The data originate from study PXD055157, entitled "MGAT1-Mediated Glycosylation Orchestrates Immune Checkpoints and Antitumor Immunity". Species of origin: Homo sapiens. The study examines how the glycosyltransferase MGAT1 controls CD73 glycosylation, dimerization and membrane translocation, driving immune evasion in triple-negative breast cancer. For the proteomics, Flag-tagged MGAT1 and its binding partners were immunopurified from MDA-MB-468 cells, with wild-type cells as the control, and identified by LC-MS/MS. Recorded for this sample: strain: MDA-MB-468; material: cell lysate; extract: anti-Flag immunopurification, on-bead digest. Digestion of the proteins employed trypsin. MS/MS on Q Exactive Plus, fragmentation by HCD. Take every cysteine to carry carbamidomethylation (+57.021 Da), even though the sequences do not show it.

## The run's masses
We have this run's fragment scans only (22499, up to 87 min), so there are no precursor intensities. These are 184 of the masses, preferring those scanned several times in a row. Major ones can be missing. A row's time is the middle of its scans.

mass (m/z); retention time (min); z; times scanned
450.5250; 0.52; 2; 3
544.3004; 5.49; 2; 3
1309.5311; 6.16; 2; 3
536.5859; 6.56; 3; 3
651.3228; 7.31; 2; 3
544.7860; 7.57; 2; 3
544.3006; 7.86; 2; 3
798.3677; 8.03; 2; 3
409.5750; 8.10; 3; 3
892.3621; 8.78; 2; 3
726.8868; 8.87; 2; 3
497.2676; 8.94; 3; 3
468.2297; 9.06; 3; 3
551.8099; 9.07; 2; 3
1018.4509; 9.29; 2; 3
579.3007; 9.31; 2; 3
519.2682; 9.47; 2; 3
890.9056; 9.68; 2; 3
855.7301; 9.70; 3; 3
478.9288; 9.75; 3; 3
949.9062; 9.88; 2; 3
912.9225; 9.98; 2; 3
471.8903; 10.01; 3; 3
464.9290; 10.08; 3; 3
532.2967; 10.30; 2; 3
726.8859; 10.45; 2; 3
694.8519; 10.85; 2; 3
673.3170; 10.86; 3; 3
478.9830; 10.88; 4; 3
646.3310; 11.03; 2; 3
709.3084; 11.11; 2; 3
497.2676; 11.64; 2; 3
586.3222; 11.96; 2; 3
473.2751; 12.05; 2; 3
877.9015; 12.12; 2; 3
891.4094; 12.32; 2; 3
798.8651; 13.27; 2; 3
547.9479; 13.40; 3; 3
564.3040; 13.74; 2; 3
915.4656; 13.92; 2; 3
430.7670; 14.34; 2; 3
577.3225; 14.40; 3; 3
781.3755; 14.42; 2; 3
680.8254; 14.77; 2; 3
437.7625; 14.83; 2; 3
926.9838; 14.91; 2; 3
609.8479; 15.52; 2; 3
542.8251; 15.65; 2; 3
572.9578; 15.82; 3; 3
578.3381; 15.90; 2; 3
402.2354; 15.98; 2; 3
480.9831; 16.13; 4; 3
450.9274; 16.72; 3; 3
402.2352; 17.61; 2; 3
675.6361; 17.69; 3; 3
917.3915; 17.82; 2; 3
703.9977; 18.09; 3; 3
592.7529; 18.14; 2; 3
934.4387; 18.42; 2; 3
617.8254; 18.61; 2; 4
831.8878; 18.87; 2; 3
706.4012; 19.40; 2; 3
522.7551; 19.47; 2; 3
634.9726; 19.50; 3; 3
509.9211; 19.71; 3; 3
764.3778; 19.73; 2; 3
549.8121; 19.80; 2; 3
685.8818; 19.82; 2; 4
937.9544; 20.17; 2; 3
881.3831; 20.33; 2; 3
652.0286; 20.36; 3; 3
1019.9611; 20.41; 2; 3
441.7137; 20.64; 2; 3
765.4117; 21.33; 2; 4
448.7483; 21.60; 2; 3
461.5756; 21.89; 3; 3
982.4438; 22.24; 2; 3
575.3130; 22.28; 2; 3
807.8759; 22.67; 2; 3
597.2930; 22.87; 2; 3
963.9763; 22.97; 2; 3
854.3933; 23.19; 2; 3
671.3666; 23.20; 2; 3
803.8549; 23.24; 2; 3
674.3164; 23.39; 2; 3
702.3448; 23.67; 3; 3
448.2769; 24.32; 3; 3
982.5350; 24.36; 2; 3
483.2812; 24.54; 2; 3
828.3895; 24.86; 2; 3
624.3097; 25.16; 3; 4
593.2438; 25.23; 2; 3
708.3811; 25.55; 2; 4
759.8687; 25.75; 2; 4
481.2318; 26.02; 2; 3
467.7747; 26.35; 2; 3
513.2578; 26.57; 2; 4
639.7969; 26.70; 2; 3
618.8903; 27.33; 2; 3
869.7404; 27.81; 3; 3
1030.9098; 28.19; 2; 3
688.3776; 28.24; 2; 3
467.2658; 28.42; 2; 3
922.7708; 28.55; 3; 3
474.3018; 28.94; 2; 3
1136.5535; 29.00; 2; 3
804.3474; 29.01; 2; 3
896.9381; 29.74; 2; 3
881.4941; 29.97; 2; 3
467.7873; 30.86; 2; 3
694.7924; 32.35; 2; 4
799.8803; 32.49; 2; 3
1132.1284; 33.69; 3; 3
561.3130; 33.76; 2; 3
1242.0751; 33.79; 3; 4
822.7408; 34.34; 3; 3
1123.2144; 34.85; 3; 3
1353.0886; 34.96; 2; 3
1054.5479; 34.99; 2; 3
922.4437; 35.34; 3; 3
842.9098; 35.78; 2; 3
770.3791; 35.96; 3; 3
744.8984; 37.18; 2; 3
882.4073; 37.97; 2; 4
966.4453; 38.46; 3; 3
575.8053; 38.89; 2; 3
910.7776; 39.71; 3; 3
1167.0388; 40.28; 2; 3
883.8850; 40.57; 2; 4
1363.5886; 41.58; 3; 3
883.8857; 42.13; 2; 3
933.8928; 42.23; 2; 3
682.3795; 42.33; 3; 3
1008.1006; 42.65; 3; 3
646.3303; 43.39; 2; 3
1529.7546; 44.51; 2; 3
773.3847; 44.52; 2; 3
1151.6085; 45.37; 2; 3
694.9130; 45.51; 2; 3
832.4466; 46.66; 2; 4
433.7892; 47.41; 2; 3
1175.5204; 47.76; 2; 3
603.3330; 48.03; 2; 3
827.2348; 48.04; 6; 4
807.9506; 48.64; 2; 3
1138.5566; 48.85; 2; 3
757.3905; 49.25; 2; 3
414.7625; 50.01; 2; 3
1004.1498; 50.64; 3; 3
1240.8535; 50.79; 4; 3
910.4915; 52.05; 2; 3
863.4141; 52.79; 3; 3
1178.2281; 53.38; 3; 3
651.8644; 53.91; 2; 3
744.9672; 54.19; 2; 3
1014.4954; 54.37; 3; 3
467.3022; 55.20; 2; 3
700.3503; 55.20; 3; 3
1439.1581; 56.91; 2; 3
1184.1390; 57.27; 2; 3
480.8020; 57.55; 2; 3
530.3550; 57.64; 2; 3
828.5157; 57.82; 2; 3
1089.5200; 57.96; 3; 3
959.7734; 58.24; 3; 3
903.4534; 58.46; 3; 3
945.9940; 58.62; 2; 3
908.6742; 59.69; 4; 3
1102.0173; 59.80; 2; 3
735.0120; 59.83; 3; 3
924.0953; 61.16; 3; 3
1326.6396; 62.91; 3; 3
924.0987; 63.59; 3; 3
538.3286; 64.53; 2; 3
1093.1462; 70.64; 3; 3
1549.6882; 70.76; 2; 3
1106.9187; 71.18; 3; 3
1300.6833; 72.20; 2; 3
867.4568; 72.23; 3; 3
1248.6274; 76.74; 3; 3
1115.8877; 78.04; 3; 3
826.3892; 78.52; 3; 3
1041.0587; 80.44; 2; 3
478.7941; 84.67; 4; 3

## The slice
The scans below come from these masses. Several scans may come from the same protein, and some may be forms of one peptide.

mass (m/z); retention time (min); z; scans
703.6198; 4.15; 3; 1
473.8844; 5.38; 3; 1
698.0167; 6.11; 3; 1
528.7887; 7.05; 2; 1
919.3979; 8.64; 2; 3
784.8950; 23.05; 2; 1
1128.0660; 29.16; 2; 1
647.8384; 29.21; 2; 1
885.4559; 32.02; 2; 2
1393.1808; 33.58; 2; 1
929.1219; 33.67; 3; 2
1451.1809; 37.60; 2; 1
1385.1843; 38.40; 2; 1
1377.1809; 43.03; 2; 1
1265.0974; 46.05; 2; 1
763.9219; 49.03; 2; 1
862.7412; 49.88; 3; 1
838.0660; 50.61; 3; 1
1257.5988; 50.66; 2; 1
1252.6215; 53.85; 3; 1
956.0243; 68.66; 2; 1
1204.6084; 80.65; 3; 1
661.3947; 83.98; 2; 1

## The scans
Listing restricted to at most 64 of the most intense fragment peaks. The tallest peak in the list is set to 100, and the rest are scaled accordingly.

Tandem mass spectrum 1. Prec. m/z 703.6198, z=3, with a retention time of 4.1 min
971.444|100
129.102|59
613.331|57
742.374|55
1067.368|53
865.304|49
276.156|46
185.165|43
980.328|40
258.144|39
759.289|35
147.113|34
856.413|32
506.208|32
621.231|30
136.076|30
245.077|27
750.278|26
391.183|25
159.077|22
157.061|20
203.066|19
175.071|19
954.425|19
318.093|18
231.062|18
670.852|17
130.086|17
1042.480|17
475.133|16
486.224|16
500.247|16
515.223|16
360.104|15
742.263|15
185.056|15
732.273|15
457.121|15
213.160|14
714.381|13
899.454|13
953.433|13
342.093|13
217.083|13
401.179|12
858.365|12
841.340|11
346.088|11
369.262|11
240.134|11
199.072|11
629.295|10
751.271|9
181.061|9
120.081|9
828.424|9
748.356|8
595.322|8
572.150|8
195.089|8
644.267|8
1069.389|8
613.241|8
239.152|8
What each peak is: 147.113 = y1 | 276.156 = y2 | 391.183 = y3 | 506.208 = y4 | 621.231 = y5 | 750.278 = y6 | 865.304 = y7 | 980.328 = y8 | 1067.368 = y9 | 213.160 = b2 | 369.262 = b3 | 613.331 = b5 | 742.374 = b6 | 856.413 = b7 | 971.444 = b8 | 486.224 = b8^2 | 1042.480 = b9 | 129.102 = y1-18 | 130.086 = y1-17 | 258.144 = y2-18 | 732.273 = y6-18 | 595.322 = b5-18 | 953.433 = b8-18 | 954.425 = b8-17 | 185.165 = a2 | 714.381 = a6 | 828.424 = a7 | 159.077 = AS internal | 175.071 = SD-28 internal | 185.056 = SD-18 internal | 203.066 = SD internal | 217.083 = ED-28 internal | 231.062 = DD internal | 245.077 = ED internal | 318.093 = SDD internal | 342.093 = DDE-18 internal | 346.088 = DDD internal | 360.104 = DDE internal | 401.179 = RED internal | 475.133 = DDED internal | 500.247 = VRED internal
Candidates, best first:
1) LVREDENDASDDEDDDEK | 99%

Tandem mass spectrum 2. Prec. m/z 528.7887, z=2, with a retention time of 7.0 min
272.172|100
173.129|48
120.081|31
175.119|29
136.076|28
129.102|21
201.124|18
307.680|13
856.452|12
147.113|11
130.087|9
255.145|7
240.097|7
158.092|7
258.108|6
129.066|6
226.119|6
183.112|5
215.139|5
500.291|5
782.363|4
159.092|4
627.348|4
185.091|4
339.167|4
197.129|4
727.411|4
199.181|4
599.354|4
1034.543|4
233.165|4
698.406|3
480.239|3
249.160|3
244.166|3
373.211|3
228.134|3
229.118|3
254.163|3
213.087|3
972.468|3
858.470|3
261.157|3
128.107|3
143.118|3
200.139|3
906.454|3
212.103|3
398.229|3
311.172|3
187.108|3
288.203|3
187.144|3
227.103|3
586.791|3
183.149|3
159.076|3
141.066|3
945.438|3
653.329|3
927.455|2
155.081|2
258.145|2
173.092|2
What each peak is: 175.119 = y1 | 272.172 = y2 | 599.354 = y5 | 727.411 = y6 | 856.452 = y7 | 201.124 = b2 | 158.092 = y1-17 | 254.163 = y2-18 | 255.145 = y2-17 | 183.112 = b2-18 | 173.129 = a2 | 185.091 = DP-28 internal | 200.139 = QV-28 internal | 213.087 = DP internal | 228.134 = QV internal | 229.118 = VE internal | 240.097 = EQ-18 internal | 258.108 = EQ internal
Candidates, best first:
1) TVEQVLDPR | 99%

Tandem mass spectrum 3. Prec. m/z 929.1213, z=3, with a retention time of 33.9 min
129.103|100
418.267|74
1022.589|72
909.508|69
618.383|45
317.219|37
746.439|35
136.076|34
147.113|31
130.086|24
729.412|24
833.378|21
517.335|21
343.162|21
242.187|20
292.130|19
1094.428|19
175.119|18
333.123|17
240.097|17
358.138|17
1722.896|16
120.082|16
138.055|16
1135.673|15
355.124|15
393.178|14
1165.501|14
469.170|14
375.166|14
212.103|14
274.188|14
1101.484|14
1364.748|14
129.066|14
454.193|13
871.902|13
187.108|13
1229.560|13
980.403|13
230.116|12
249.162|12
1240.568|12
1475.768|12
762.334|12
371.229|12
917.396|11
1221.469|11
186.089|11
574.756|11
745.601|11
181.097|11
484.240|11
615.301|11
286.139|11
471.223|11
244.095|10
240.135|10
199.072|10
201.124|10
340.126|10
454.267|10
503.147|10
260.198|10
What each peak is: 147.113 = y1 | 260.198 = y2 | 317.219 = y3 | 418.267 = y4 | 517.335 = y5 | 618.383 = y6 | 746.439 = y7 | 909.508 = y8 | 1022.589 = y9 | 1135.673 = y10 | 1364.748 = y12 | 242.187 = b2 | 371.229 = b3 | 615.301 = b5 | 762.334 = b6 | 833.378 = b7 | 980.403 = b8 | 129.103 = y1-18 | 130.086 = y1-17 | 201.124 = y4-17^2 | 729.412 = y7-17 | 1475.768 = y13-17 | 1101.484 = b10-64 | 186.089 = NA internal | 244.095 = QD internal | 292.130 = YQ internal | 333.123 = AM[+15.9949]N internal | 343.162 = DNI internal | 358.138 = QDN internal | 375.166 = YQT-18 internal | 393.178 = YQT internal | 471.223 = QDNI internal | 136.076 = imm Y
Candidates, best first:
1) LKEEDM[+15.9949]AM[+15.9949]NAQQDNILYQTVTGLK | 99%

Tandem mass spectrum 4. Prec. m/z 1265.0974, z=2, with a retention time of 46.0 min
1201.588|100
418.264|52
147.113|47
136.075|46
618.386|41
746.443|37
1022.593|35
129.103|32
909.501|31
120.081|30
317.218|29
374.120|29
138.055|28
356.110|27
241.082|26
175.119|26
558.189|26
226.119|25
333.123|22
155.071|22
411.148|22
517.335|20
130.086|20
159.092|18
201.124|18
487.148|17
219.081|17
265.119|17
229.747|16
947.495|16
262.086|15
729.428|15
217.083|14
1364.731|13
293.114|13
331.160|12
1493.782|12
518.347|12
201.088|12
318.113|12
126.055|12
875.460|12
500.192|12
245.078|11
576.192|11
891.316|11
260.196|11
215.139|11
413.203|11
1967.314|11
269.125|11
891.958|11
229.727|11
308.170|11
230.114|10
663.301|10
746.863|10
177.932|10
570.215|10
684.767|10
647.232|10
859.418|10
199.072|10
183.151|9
What each peak is: 147.113 = y1 | 260.196 = y2 | 317.218 = y3 | 418.264 = y4 | 517.335 = y5 | 618.386 = y6 | 746.443 = y7 | 909.501 = y8 | 1022.593 = y9 | 1364.731 = y12 | 374.120 = b3 | 576.192 = b5 | 129.103 = y1-18 | 130.086 = y1-17 | 729.428 = y7-17 | 241.082 = b2-18 | 356.110 = b3-18 | 487.148 = b4-18 | 558.189 = b5-18 | 201.124 = TV internal | 217.083 = ED-28 internal | 219.081 = AM[+15.9949] internal | 230.114 = QT internal | 245.078 = ED internal | 262.086 = M[+15.9949]N internal | 318.113 = DMA internal | 333.123 = AM[+15.9949]N internal | 136.075 = imm Y
Candidates, best first:
1) EEDMAM[+15.9949]NAQQDNILYQTVTGLK via the M+1 peak | 60%
2) EEDMAM[+15.9949]NAQQ[+0.9840]DNILYQTVTGLK | 30%
The 1 Da shift has two readings: isotope or deamidation.

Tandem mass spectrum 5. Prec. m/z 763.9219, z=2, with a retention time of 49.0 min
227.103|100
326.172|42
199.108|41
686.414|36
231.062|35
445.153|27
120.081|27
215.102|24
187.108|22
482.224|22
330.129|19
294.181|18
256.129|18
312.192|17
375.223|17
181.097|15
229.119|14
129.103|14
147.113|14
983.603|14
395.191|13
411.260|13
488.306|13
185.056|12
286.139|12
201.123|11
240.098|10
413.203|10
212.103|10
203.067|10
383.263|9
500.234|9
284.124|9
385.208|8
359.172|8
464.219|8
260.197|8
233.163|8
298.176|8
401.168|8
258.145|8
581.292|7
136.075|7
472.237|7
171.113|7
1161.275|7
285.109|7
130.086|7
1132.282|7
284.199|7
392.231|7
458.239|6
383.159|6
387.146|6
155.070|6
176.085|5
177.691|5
What each peak is: 147.113 = y1 | 375.223 = y3 | 488.306 = y4 | 686.414 = y6 | 983.603 = y9 | 231.062 = b2 | 330.129 = b3 | 445.153 = b4 | 129.103 = y1-18 | 130.086 = y1-17 | 258.145 = y2-18 | 203.067 = a2 | 284.199 = VAL internal | 286.139 = DVA internal | 294.181 = LPT-18 internal | 312.192 = LPT internal | 385.208 = VDVA internal | 411.260 = PTIV internal
Candidates, best first:
1) DDVDVALLPTIVEK | 99%

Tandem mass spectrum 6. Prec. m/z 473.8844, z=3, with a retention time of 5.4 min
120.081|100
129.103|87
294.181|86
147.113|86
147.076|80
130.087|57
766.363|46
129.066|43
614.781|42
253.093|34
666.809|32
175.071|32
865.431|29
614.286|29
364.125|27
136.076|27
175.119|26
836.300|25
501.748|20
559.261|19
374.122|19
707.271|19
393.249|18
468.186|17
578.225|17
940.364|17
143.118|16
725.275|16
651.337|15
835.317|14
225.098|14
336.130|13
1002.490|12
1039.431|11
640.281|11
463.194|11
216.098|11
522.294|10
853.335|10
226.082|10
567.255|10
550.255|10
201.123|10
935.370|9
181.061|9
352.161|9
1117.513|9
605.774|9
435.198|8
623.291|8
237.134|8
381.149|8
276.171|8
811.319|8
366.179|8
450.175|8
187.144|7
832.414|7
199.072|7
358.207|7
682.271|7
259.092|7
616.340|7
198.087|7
What each peak is: 147.113 = y1 | 294.181 = y2 | 393.249 = y3 | 522.294 = y4 | 651.337 = y5 | 766.363 = y6 | 865.431 = y7 | 1002.490 = y8 | 501.748 = y8^2 | 1117.513 = y9 | 559.261 = y9^2 | 623.291 = y10^2 | 666.809 = y11^2 | 175.071 = b2 | 129.103 = y1-18 | 130.087 = y1-17 | 276.171 = y2-18 | 550.255 = y9-18^2 | 614.286 = y10-18^2 | 614.781 = y10-17^2 | 147.076 = a2 | 198.087 = SQ-18 internal | 216.098 = SQ internal | 225.098 = DH-28 internal | 237.134 = HV internal | 253.093 = DH internal | 259.092 = EE internal | 352.161 = DHV internal | 374.122 = DEE internal | 381.149 = QDH internal | 468.186 = SQDH internal | 120.081 = imm F
Candidates, best first:
1) SSQDHVDEEVFK | 99%

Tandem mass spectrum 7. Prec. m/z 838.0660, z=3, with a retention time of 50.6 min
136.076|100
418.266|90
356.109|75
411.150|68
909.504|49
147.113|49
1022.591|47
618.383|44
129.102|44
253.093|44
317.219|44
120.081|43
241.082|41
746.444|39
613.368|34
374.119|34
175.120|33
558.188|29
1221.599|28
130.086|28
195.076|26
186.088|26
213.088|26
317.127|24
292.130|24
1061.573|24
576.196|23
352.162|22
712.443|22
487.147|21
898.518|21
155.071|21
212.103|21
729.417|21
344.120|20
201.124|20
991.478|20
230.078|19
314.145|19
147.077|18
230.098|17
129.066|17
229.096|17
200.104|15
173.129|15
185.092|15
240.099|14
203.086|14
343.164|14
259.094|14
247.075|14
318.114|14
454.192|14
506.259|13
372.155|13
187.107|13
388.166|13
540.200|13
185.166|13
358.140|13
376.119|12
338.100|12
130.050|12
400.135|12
Relative to scan 3, the neutral mass is about 273.17 Da lighter. Shared peaks include scan 3's y1, y3, y4, y6, y7, y8 and y9.
What each peak is: 147.113 = y1 | 317.219 = y3 | 418.266 = y4 | 618.383 = y6 | 746.444 = y7 | 909.504 = y8 | 1022.591 = y9 | 259.094 = b2 | 374.119 = b3 | 576.196 = b5 | 129.102 = y1-18 | 130.086 = y1-17 | 201.124 = y4-17^2 | 729.417 = y7-17 | 241.082 = b2-18 | 356.109 = b3-18 | 487.147 = b4-18 | 558.188 = b5-18 | 186.088 = NA internal | 200.104 = AQ internal | 203.086 = MA internal | 230.078 = DN internal | 247.075 = DM internal | 292.130 = YQ internal | 314.145 = NAQ internal | 317.127 = AMN internal | 318.114 = DMA internal | 343.164 = DNI internal | 372.155 = QQD internal | 376.119 = EDM internal | 388.166 = AMNA internal | 506.259 = LYQT internal | 136.076 = imm Y
Candidates, best first:
1) EEDMAMNAQQDNILYQTVTGLK | 90%

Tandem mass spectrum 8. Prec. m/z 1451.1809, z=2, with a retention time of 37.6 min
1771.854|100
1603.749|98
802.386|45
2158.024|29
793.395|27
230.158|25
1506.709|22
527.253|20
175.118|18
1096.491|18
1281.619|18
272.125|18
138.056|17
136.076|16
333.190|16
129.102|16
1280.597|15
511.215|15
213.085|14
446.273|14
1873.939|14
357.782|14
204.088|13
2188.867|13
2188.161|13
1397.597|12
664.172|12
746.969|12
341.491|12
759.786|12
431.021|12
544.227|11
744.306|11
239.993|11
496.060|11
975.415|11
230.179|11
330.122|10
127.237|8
What each peak is: 175.118 = y1 | 333.190 = y3 | 446.273 = y4 | 793.395 = y7 | 1096.491 = y10 | 1280.597 = y12 | 1506.709 = y14 | 1603.749 = y15 | 802.386 = y15^2 | 1771.854 = y17 | 2158.024 = y21 | 272.125 = b3 | 744.306 = b9 | 511.215 = b6-18
Candidates, best first:
1) AEAEAGAGSPTSTPAPPEALSSEMSELSAR | 90%

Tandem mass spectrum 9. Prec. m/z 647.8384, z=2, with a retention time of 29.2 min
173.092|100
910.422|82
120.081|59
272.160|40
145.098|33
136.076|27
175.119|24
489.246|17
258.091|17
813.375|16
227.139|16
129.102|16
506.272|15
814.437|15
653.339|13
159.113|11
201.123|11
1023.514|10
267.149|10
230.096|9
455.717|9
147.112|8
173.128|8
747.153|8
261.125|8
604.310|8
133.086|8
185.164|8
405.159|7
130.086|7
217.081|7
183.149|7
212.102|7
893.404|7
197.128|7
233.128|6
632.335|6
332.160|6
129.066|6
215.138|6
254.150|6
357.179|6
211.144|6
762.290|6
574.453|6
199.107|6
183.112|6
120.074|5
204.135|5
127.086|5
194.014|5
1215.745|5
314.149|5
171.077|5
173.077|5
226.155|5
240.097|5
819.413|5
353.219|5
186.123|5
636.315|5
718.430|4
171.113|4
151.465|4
What each peak is: 175.119 = y1 | 506.272 = y4 | 653.339 = y5 | 813.375 = y6 | 910.422 = y7 | 455.717 = y7^2 | 1023.514 = y8 | 173.092 = b2 | 272.160 = b3 | 489.246 = y4-17 | 636.315 = y5-17 | 893.404 = y7-17 | 254.150 = b3-18 | 145.098 = a2 | 171.113 = AV internal | 183.149 = IP-28 internal | 211.144 = IP internal | 230.096 = PC-28 internal | 233.128 = PY-28 internal | 258.091 = PC internal | 261.125 = PY internal | 332.160 = PYA internal | 405.159 = PCF internal | 120.081 = imm F | 136.076 = imm Y
Candidates, best first:
1) TAVIPCFPYAR | 99%

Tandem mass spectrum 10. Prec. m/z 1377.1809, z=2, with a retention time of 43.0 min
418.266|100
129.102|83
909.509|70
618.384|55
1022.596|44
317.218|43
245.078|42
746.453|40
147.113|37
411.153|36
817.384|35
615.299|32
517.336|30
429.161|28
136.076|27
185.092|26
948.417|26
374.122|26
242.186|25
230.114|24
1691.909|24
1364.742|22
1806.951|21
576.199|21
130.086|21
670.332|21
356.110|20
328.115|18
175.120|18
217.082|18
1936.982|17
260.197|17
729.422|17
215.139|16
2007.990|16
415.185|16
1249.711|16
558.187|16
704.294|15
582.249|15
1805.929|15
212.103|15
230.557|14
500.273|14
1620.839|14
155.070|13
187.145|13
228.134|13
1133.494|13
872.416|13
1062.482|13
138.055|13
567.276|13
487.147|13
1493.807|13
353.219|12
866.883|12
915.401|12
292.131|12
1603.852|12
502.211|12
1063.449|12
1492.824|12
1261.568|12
Relative to scan 3, this peptide measures about 31.99 Da lighter. Recurring here: scan 3's y3, y4, y5, y6, y7, y8, y9 and y12. Moved by the same mass: scan 3's b8 to 948.417.
What each peak is: 147.113 = y1 | 260.197 = y2 | 317.218 = y3 | 418.266 = y4 | 517.336 = y5 | 618.384 = y6 | 746.453 = y7 | 909.509 = y8 | 1022.596 = y9 | 1249.711 = y11 | 1364.742 = y12 | 1492.824 = y13 | 1620.839 = y14 | 1691.909 = y15 | 1805.929 = y16 | 1936.982 = y17 | 2007.990 = y18 | 242.186 = b2 | 500.273 = b4 | 615.299 = b5 | 817.384 = b7 | 948.417 = b8 | 1133.494 = b10 | 1261.568 = b11 | 129.102 = y1-18 | 130.086 = y1-17 | 729.422 = y7-17 | 1603.852 = y14-17 | 353.219 = b3-18 | 212.103 = QT-18 internal | 217.082 = ED-28 internal | 228.134 = NI internal | 230.114 = QT internal | 245.078 = ED internal | 292.131 = YQ internal | 356.110 = EED-18 internal | 374.122 = EED internal | 136.076 = imm Y
Candidates, best first:
1) LKEEDMAMNAQQDNILYQTVTGLK | 99%

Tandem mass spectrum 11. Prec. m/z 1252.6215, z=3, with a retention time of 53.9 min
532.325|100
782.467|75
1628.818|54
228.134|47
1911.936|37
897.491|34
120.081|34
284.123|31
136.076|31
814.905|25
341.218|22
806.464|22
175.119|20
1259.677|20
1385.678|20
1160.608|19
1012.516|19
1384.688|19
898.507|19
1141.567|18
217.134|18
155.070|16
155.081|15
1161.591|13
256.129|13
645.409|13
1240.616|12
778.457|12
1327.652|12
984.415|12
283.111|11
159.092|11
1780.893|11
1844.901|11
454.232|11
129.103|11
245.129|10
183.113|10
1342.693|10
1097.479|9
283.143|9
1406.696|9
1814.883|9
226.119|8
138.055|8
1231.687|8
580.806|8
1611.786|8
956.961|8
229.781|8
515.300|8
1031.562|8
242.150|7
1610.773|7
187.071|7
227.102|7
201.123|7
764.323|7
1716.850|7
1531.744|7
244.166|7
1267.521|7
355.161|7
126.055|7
What each peak is: 175.119 = y1 | 532.325 = y4 | 645.409 = y5 | 782.467 = y6 | 897.491 = y7 | 1012.516 = y8 | 1141.567 = y9 | 1240.616 = y10 | 1327.652 = y11 | 1384.688 = y12 | 1531.744 = y13 | 1628.818 = y14 | 814.905 = y14^2 | 1814.883 = y16 | 1911.936 = y17 | 228.134 = b2 | 341.218 = b3 | 806.464 = b7 | 1031.562 = b9 | 1160.608 = b10 | 580.806 = b10^2 | 1259.677 = b11 | 1406.696 = b12 | 1716.850 = b14 | 1844.901 = b15 | 515.300 = y4-17 | 1610.773 = y14-18 | 1611.786 = y14-17 | 1780.893 = b15-64 | 778.457 = a7 | 1231.687 = a11 | 155.081 = PG internal | 187.071 = GE internal | 217.134 = PF-28 internal | 226.119 = PQ internal | 227.102 = EP internal | 242.150 = LQ internal | 245.129 = PF internal | 284.123 = PGE internal | 355.161 = PQE internal | 454.232 = PQEV internal | 120.081 = imm F | 136.076 = imm Y
Candidates, best first:
1) LNLLQSHPQEVM[+15.9949]YFQPGEPFGSVEDDHIPFLR | 99%

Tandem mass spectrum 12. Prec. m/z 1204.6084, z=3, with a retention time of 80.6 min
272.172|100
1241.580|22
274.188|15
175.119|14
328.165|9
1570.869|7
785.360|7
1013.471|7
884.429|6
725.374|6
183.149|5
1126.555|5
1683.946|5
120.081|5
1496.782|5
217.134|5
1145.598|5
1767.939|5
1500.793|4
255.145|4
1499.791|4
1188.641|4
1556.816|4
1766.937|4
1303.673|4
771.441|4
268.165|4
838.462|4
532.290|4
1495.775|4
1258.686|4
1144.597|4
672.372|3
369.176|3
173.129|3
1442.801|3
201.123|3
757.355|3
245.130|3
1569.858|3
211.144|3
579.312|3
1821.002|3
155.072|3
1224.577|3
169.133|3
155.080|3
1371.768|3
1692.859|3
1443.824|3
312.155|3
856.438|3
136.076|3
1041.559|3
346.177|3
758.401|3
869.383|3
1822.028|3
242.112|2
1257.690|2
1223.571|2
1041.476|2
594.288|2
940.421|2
What each peak is: 175.119 = y1 | 272.172 = y2 | 672.372 = y6 | 771.441 = y7 | 1041.559 = y10 | 1188.641 = y11 | 1303.673 = y12 | 1499.791 = y14 | 1556.816 = y15 | 1766.937 = y17 | 201.123 = b2 | 785.360 = b7 | 884.429 = b8 | 1013.471 = b9 | 1126.555 = b10 | 1241.580 = b11 | 255.145 = y2-17 | 1223.571 = b11-18 | 173.129 = a2 | 856.438 = a8 | 183.149 = PL-28 internal | 211.144 = PL internal | 217.134 = PF-28 internal | 245.130 = PF internal | 268.165 = PLG internal | 312.155 = PVD internal | 328.165 = PFT-18 internal | 346.177 = PFT internal | 369.176 = GPVD internal | 579.312 = PLGPVD internal | 120.081 = imm F | 1224.577 = b11-18 isotope | 1500.793 = y14 isotope | 1767.939 = y17 isotope
Candidates, best first:
1) SLTAGW[+31.9898]HVELDPFTASTPLGPVDFGNVVATLDPR | 35%
2) none of these | 65%

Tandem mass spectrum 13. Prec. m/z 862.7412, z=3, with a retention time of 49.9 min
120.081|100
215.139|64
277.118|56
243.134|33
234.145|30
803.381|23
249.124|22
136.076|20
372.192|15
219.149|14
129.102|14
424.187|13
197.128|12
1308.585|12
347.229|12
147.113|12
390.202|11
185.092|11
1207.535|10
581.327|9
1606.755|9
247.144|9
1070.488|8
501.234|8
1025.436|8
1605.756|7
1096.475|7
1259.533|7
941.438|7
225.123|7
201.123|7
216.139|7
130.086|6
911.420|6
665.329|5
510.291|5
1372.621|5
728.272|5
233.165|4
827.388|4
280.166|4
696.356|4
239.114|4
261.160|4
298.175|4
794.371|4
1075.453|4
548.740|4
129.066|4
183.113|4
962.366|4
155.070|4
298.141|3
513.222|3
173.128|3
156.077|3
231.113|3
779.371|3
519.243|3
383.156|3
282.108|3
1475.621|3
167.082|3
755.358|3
What each peak is: 147.113 = y1 | 234.145 = y2 | 347.229 = y3 | 510.291 = y4 | 581.327 = y5 | 696.356 = y6 | 827.388 = y7 | 941.438 = y8 | 1070.488 = y9 | 1207.535 = y10 | 1308.585 = y11 | 1605.756 = y14 | 803.381 = y14^2 | 911.420 = y16^2 | 243.134 = b2 | 390.202 = b3 | 519.243 = b4 | 129.102 = y1-18 | 130.086 = y1-17 | 794.371 = y14-18^2 | 225.123 = b2-18 | 372.192 = b3-18 | 501.234 = b4-18 | 215.139 = a2 | 167.082 = PS-18 internal | 173.128 = VT-28 internal | 183.113 = VT-18 internal | 185.092 = PS internal | 201.123 = VT internal | 219.149 = FV-28 internal | 233.165 = LF-28 internal | 239.114 = TH internal | 247.144 = FV internal | 249.124 = FE-28 internal | 261.160 = LF internal | 277.118 = FE internal | 280.166 = PSI-18 internal | 298.175 = PSI internal | 424.187 = FEF internal | 665.329 = PSITHE internal | 120.081 = imm F | 136.076 = imm Y | 1606.755 = y14 isotope
Candidates, best first:
1) ELFEFVTDPSITHENMDAYLSK | 99%

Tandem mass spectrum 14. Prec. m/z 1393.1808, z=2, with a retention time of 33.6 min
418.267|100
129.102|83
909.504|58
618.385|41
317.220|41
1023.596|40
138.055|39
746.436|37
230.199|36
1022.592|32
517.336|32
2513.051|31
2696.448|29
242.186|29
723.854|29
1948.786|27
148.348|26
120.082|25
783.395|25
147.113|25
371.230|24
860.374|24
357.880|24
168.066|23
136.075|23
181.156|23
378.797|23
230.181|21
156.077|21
The same neutral mass as scan 3, at another charge and at about the same time. Recurring here: scan 3's y1, y3, y4, y5, y6, y7, y8 and y9.
What each peak is: 147.113 = y1 | 317.220 = y3 | 418.267 = y4 | 517.336 = y5 | 618.385 = y6 | 746.436 = y7 | 909.504 = y8 | 1022.592 = y9 | 242.186 = b2 | 371.230 = b3 | 129.102 = y1-18 | 136.075 = imm Y | 1023.596 = y9 isotope
Candidates, best first:
1) LKEEDM[+15.9949]AM[+15.9949]NAQQDNILYQTVTGLK | 90%

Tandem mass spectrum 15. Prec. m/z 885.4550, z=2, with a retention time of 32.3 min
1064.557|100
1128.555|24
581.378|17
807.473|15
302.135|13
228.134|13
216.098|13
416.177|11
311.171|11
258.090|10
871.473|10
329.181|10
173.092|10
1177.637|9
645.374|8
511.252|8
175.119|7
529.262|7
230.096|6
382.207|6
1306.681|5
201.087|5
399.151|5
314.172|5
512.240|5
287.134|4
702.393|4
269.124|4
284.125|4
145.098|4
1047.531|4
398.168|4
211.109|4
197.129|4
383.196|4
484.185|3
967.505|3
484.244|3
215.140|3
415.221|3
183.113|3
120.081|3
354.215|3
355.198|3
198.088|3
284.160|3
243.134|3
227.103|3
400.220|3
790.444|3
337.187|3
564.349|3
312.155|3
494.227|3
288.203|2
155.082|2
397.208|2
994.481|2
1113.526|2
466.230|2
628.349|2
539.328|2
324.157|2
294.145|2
What each peak is: 175.119 = y1 | 288.203 = y2 | 645.374 = y5 | 871.473 = y7 | 1128.555 = y9 | 228.134 = b2 | 329.181 = b3 | 400.220 = b4 | 529.262 = b5 | 581.378 = y5-64 | 628.349 = y5-17 | 807.473 = y7-64 | 967.505 = y8-64 | 1064.557 = y9-64 | 1177.637 = y10-64 | 1306.681 = y11-64 | 211.109 = b2-17 | 311.171 = b3-18 | 312.155 = b3-17 | 382.207 = b4-18 | 383.196 = b4-17 | 511.252 = b5-18 | 512.240 = b5-17 | 269.124 = NTA-18 internal | 284.125 = TAE-18 internal | 287.134 = NTA internal | 302.135 = TAE internal | 314.172 = AEI internal | 324.157 = PEP internal | 415.221 = TAEI internal | 416.177 = NTAE internal | 484.185 = PCPE internal
Candidates, best first:
1) LNTAEIPCPEPIM[+15.9949]LR | 99%

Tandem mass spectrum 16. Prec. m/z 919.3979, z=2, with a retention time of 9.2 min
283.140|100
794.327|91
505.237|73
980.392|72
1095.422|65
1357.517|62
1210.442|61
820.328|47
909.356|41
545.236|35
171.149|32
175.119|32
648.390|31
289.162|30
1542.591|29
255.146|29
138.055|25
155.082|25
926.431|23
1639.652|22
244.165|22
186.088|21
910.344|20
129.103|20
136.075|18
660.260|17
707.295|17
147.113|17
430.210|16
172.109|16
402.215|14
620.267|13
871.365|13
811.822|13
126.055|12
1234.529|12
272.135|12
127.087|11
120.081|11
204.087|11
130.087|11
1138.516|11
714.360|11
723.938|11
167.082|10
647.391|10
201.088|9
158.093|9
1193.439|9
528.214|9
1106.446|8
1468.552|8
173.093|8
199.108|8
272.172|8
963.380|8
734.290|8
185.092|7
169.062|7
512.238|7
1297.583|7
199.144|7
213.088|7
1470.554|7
What each peak is: 175.119 = y1 | 289.162 = y2 | 505.237 = y4 | 620.267 = y5 | 707.295 = y6 | 794.327 = y7 | 909.356 = y8 | 980.392 = y9 | 1095.422 = y10 | 1210.442 = y11 | 1357.517 = y12 | 1542.591 = y14 | 1639.652 = y15 | 820.328 = y15^2 | 199.144 = b2 | 158.093 = y1-17 | 272.135 = y2-17 | 1468.552 = y13-17 | 734.290 = y13-18^2 | 811.822 = y15-17^2 | 171.149 = a2 | 127.087 = PG-28 internal | 155.082 = PG internal | 186.088 = GQ internal | 283.140 = PGQ internal | 430.210 = PGQF internal | 545.236 = PGQFD internal | 660.260 = PGQFDD internal | 120.081 = imm F
Candidates, best first:
1) VVPGQFDDADSSDSENR | 99%

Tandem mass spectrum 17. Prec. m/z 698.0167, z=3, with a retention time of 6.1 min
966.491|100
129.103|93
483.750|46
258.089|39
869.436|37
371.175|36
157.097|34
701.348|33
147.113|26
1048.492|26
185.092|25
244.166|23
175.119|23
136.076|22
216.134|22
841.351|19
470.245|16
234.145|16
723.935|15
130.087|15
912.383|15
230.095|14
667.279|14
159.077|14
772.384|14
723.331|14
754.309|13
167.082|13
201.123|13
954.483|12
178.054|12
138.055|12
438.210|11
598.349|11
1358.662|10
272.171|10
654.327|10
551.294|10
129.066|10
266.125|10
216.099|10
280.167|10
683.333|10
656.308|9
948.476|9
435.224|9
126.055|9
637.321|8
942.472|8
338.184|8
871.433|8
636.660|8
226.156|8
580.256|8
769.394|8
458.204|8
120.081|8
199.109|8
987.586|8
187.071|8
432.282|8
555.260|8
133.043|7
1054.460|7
What each peak is: 147.113 = y1 | 244.166 = y2 | 701.348 = y7 | 772.384 = y8 | 869.436 = y9 | 435.224 = y9^2 | 966.491 = y10 | 483.750 = y10^2 | 769.394 = y16^2 | 954.483 = y19^2 | 636.660 = y19^3 | 185.092 = b2 | 555.260 = b5 | 654.327 = b6 | 129.103 = y1-18 | 130.087 = y1-17 | 226.156 = y2-18 | 683.333 = y7-18 | 948.476 = y10-18 | 167.082 = b2-18 | 157.097 = a2 | 371.175 = PCL internal | 458.204 = SPCL internal | 470.245 = PCLV internal | 656.308 = PCLVGE internal | 133.043 = imm C(cam)
Candidates, best first:
1) PSPCLVGEASKPPAPSEGSPK | 90%

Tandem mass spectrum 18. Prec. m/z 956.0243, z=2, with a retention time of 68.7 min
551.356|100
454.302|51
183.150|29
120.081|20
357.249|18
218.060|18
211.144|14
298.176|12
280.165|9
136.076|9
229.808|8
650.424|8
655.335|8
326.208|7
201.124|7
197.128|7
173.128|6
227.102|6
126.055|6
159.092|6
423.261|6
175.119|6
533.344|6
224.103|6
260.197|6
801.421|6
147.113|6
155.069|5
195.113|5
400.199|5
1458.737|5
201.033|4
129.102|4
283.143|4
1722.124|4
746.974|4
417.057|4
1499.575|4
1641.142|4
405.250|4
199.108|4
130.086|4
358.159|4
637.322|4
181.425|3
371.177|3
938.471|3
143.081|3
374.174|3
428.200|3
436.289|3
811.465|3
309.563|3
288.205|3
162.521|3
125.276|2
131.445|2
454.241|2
What each peak is: 147.113 = y1 | 260.197 = y2 | 357.249 = y3 | 454.302 = y4 | 551.356 = y5 | 650.424 = y6 | 218.060 = b2 | 428.200 = b4 | 129.102 = y1-18 | 130.086 = y1-17 | 436.289 = y4-18 | 400.199 = a4 | 173.128 = LS-28 internal | 183.150 = PL-28 internal | 195.113 = PP internal | 197.128 = VP internal | 201.124 = LS internal | 211.144 = PL internal | 280.165 = PLS-18 internal | 298.176 = PLS internal | 358.159 = LED internal | 371.177 = CPL internal | 405.250 = PPPL internal | 655.335 = PLSLED internal | 136.076 = imm Y
Candidates, best first:
1) GCPLSLEDLLYVPPPLK | 99%

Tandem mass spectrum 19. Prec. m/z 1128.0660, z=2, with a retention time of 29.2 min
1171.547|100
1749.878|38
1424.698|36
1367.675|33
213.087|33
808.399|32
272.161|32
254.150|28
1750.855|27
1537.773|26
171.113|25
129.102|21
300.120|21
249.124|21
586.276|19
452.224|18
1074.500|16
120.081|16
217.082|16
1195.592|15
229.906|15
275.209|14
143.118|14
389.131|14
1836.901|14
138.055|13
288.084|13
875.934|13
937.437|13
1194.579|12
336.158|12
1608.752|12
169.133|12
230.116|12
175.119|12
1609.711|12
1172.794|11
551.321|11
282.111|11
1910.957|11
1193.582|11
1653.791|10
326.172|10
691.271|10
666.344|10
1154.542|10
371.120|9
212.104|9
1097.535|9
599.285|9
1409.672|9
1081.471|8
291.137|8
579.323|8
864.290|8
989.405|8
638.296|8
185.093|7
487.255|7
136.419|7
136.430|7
What each peak is: 175.119 = y1 | 452.224 = y3 | 638.296 = y5 | 808.399 = y7 | 937.437 = y8 | 1074.500 = y9 | 1171.547 = y10 | 586.276 = y10^2 | 1367.675 = y12 | 1424.698 = y13 | 1537.773 = y14 | 1749.878 = y16 | 1836.901 = y17 | 171.113 = b2 | 272.161 = b3 | 1154.542 = y10-17 | 254.150 = b3-18 | 143.118 = a2 | 185.093 = SP internal | 213.087 = PD internal | 249.124 = TF internal | 282.111 = SPD-18 internal | 300.120 = SPD internal | 326.172 = PDL internal | 336.158 = TFS internal | 120.081 = imm F
Candidates, best first:
1) AVTFSPDLGPVPHEGLGEYNR | 99%

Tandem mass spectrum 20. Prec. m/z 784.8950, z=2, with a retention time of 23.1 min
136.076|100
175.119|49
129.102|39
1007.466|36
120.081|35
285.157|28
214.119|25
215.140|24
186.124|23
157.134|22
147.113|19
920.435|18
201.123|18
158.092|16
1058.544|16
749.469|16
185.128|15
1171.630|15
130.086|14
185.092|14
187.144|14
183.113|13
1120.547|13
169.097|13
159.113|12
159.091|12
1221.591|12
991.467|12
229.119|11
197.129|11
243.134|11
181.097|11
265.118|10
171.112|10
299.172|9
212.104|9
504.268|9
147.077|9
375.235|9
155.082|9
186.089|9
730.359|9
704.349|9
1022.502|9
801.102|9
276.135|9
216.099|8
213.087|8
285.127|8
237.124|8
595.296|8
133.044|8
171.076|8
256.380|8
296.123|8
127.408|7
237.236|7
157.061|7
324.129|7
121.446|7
What each peak is: 175.119 = y1 | 375.235 = y3 | 920.435 = y8 | 1007.466 = y9 | 1120.547 = y10 | 1221.591 = y11 | 185.128 = b2 | 158.092 = y1-17 | 157.134 = a2 | 136.076 = imm Y
Candidates, best first:
1) ALYTLSGETEELSR | 99%

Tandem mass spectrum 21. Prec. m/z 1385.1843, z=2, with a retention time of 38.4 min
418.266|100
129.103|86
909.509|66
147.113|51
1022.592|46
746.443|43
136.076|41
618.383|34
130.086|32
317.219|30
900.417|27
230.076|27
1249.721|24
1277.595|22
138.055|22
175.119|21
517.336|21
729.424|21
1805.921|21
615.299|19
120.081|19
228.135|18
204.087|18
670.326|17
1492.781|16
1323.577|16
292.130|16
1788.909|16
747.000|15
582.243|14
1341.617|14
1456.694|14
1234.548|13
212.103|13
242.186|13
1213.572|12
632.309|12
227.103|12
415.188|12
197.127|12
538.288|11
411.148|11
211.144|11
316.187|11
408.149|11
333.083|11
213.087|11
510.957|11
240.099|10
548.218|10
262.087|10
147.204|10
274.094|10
Compared with scan 3, this peptide measures about 15.99 Da lighter. Shared peaks include that scan's y1, y3, y4, y5, y6, y7, y8 and y9.
What each peak is: 147.113 = y1 | 317.219 = y3 | 418.266 = y4 | 517.336 = y5 | 618.383 = y6 | 746.443 = y7 | 909.509 = y8 | 1022.592 = y9 | 1249.721 = y11 | 242.186 = b2 | 615.299 = b5 | 129.103 = y1-18 | 130.086 = y1-17 | 729.424 = y7-17 | 1788.909 = y16-17 | 900.417 = b8-64 | 1341.617 = b12-64 | 228.135 = NI internal | 230.076 = DN internal | 262.087 = M[+15.9949]N internal | 292.130 = YQ internal | 136.076 = imm Y
Candidates, best first:
1) LKEEDMAM[+15.9949]NAQQDNILYQTVTGLK | 50%
2) LKEEDM[+15.9949]AMNAQQDNILYQTVTGLK | 45%
Too few site-determining ions to place the modification firmly.

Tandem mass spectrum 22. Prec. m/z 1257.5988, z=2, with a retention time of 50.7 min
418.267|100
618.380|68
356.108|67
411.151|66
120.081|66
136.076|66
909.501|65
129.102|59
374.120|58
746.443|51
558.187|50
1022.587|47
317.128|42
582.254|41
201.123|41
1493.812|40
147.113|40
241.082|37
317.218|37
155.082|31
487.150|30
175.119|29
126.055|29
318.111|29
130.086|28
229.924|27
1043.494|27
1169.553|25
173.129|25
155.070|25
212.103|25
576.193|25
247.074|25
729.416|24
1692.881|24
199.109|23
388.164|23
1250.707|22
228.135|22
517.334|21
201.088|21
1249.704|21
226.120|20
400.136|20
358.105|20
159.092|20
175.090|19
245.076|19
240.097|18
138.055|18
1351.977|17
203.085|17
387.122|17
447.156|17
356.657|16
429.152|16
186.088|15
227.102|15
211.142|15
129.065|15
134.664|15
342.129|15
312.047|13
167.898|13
What each peak is: 147.113 = y1 | 317.218 = y3 | 418.267 = y4 | 517.334 = y5 | 618.380 = y6 | 746.443 = y7 | 909.501 = y8 | 1022.587 = y9 | 1249.704 = y11 | 374.120 = b3 | 576.193 = b5 | 129.102 = y1-18 | 130.086 = y1-17 | 729.416 = y7-17 | 241.082 = b2-18 | 356.108 = b3-18 | 487.150 = b4-18 | 558.187 = b5-18 | 173.129 = TV-28 internal | 175.090 = MA-28 internal | 186.088 = NA internal | 201.123 = TV internal | 203.085 = MA internal | 228.135 = NI internal | 245.076 = ED internal | 247.074 = DM internal | 317.128 = AMN internal | 318.111 = DMA internal | 388.164 = AMNA internal | 447.156 = EDMA internal | 136.076 = imm Y | 1250.707 = y11 isotope
Candidates, best first:
1) EEDMAMNAQQDNILYQTVTGLK via the M+2 peak | 60%
2) EEDMAMNAQQDN[+0.9840]ILYQTVTGLK via the M+1 peak | 15%
3) EEDMAMNAQ[+0.9840]QDNILYQTVTGLK via the M+1 peak | 10%
4) EEDMAMNAQQ[+0.9840]DNILYQTVTGLK via the M+1 peak | 5%
The 1 Da shift has two readings: isotope or deamidation.

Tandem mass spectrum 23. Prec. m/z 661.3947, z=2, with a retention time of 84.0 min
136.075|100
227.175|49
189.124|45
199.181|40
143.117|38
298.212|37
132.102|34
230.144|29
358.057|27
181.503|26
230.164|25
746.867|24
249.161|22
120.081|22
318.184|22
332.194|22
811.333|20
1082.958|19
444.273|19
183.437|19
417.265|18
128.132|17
What each peak is: 132.102 = y1 | 189.124 = y2 | 227.175 = b2 | 298.212 = b3 | 199.181 = a2 | 332.194 = FLA internal | 120.081 = imm F | 136.075 = imm Y
Candidates, best first:
1) ILAVFLAEYLGL | 90%

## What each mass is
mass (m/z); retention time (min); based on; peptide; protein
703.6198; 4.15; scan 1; LVREDENDASDDEDDDEK; PAXBP1
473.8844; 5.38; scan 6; SSQDHVDEEVFK; RIOK1
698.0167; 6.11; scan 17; PSPCLVGEASKPPAPSEGSPK; CAMSAP3
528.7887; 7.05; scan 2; TVEQVLDPR; RIOK1
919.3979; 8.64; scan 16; VVPGQFDDADSSDSENR; RIOK1
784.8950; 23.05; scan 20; ALYTLSGETEELSR; CAMSAP3
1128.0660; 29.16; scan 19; AVTFSPDLGPVPHEGLGEYNR; CAMSAP3
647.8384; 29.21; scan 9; TAVIPCFPYAR; PRPS2 (or a close relative)
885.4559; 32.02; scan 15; LNTAEIPCPEPIM[+15.9949]LR; RIOK1
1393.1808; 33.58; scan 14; LKEEDM[+15.9949]AM[+15.9949]NAQQDNILYQTVTGLK; RIOK1
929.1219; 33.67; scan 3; LKEEDM[+15.9949]AM[+15.9949]NAQQDNILYQTVTGLK; RIOK1
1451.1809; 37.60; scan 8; AEAEAGAGSPTSTPAPPEALSSEMSELSAR; CAMSAP3
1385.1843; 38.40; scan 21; LKEEDMAM[+15.9949]NAQQDNILYQTVTGLK (site uncertain); RIOK1
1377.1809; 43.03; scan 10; LKEEDMAMNAQQDNILYQTVTGLK; RIOK1
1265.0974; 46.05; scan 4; EEDMAM[+15.9949]NAQQDNILYQTVTGLK via the M+1 peak (uncertain); RIOK1
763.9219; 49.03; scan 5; DDVDVALLPTIVEK; PAXBP1
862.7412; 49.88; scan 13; ELFEFVTDPSITHENMDAYLSK; RIOK1
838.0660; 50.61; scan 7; EEDMAMNAQQDNILYQTVTGLK; RIOK1
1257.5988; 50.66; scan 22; EEDMAMNAQQDNILYQTVTGLK via the M+2 peak (uncertain); RIOK1
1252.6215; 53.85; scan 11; LNLLQSHPQEVM[+15.9949]YFQPGEPFGSVEDDHIPFLR; QPCTL
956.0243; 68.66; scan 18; GCPLSLEDLLYVPPPLK; CAMSAP3
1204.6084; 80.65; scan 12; SLTAGW[+31.9898]HVELDPFTASTPLGPVDFGNVVATLDPR (only a guess); QPCTL, if the peptide is right
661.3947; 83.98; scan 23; ILAVFLAEYLGL; QPCTL

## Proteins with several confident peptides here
- Scans 1 and 5: 2 peptides of PAX3- and PAX7-binding protein 1 (PAXBP1, Q9Y5B6). These scans cover residues 253-270 and 669-682 of its 917 residues.
- Scans 2, 3, 4, 6, 7, 10, 13, 14, 15, 16, 21 and 22: 7 peptides of Serine/threonine-protein kinase RIO1 (RIOK1, Q9BRS2). These scans cover residues 11-27, 157-165, 257-271, 380-401, 415-426 and 450-473 of its 568 residues.
- Scans 8, 17, 18, 19 and 20: 5 peptides of Calmodulin-regulated spectrin-associated protein 3 (CAMSAP3, Q9P1Y5). These scans cover residues 284-300, 529-549, 577-606, 681-701 and 1171-1184 of its 1249 residues.
- Scans 11 and 23: 2 peptides of Glutaminyl-peptide cyclotransferase-like protein (QPCTL, Q9NXS2). These scans cover residues 302-333 and 371-382 of its 382 residues. Scan 12 may belong here too.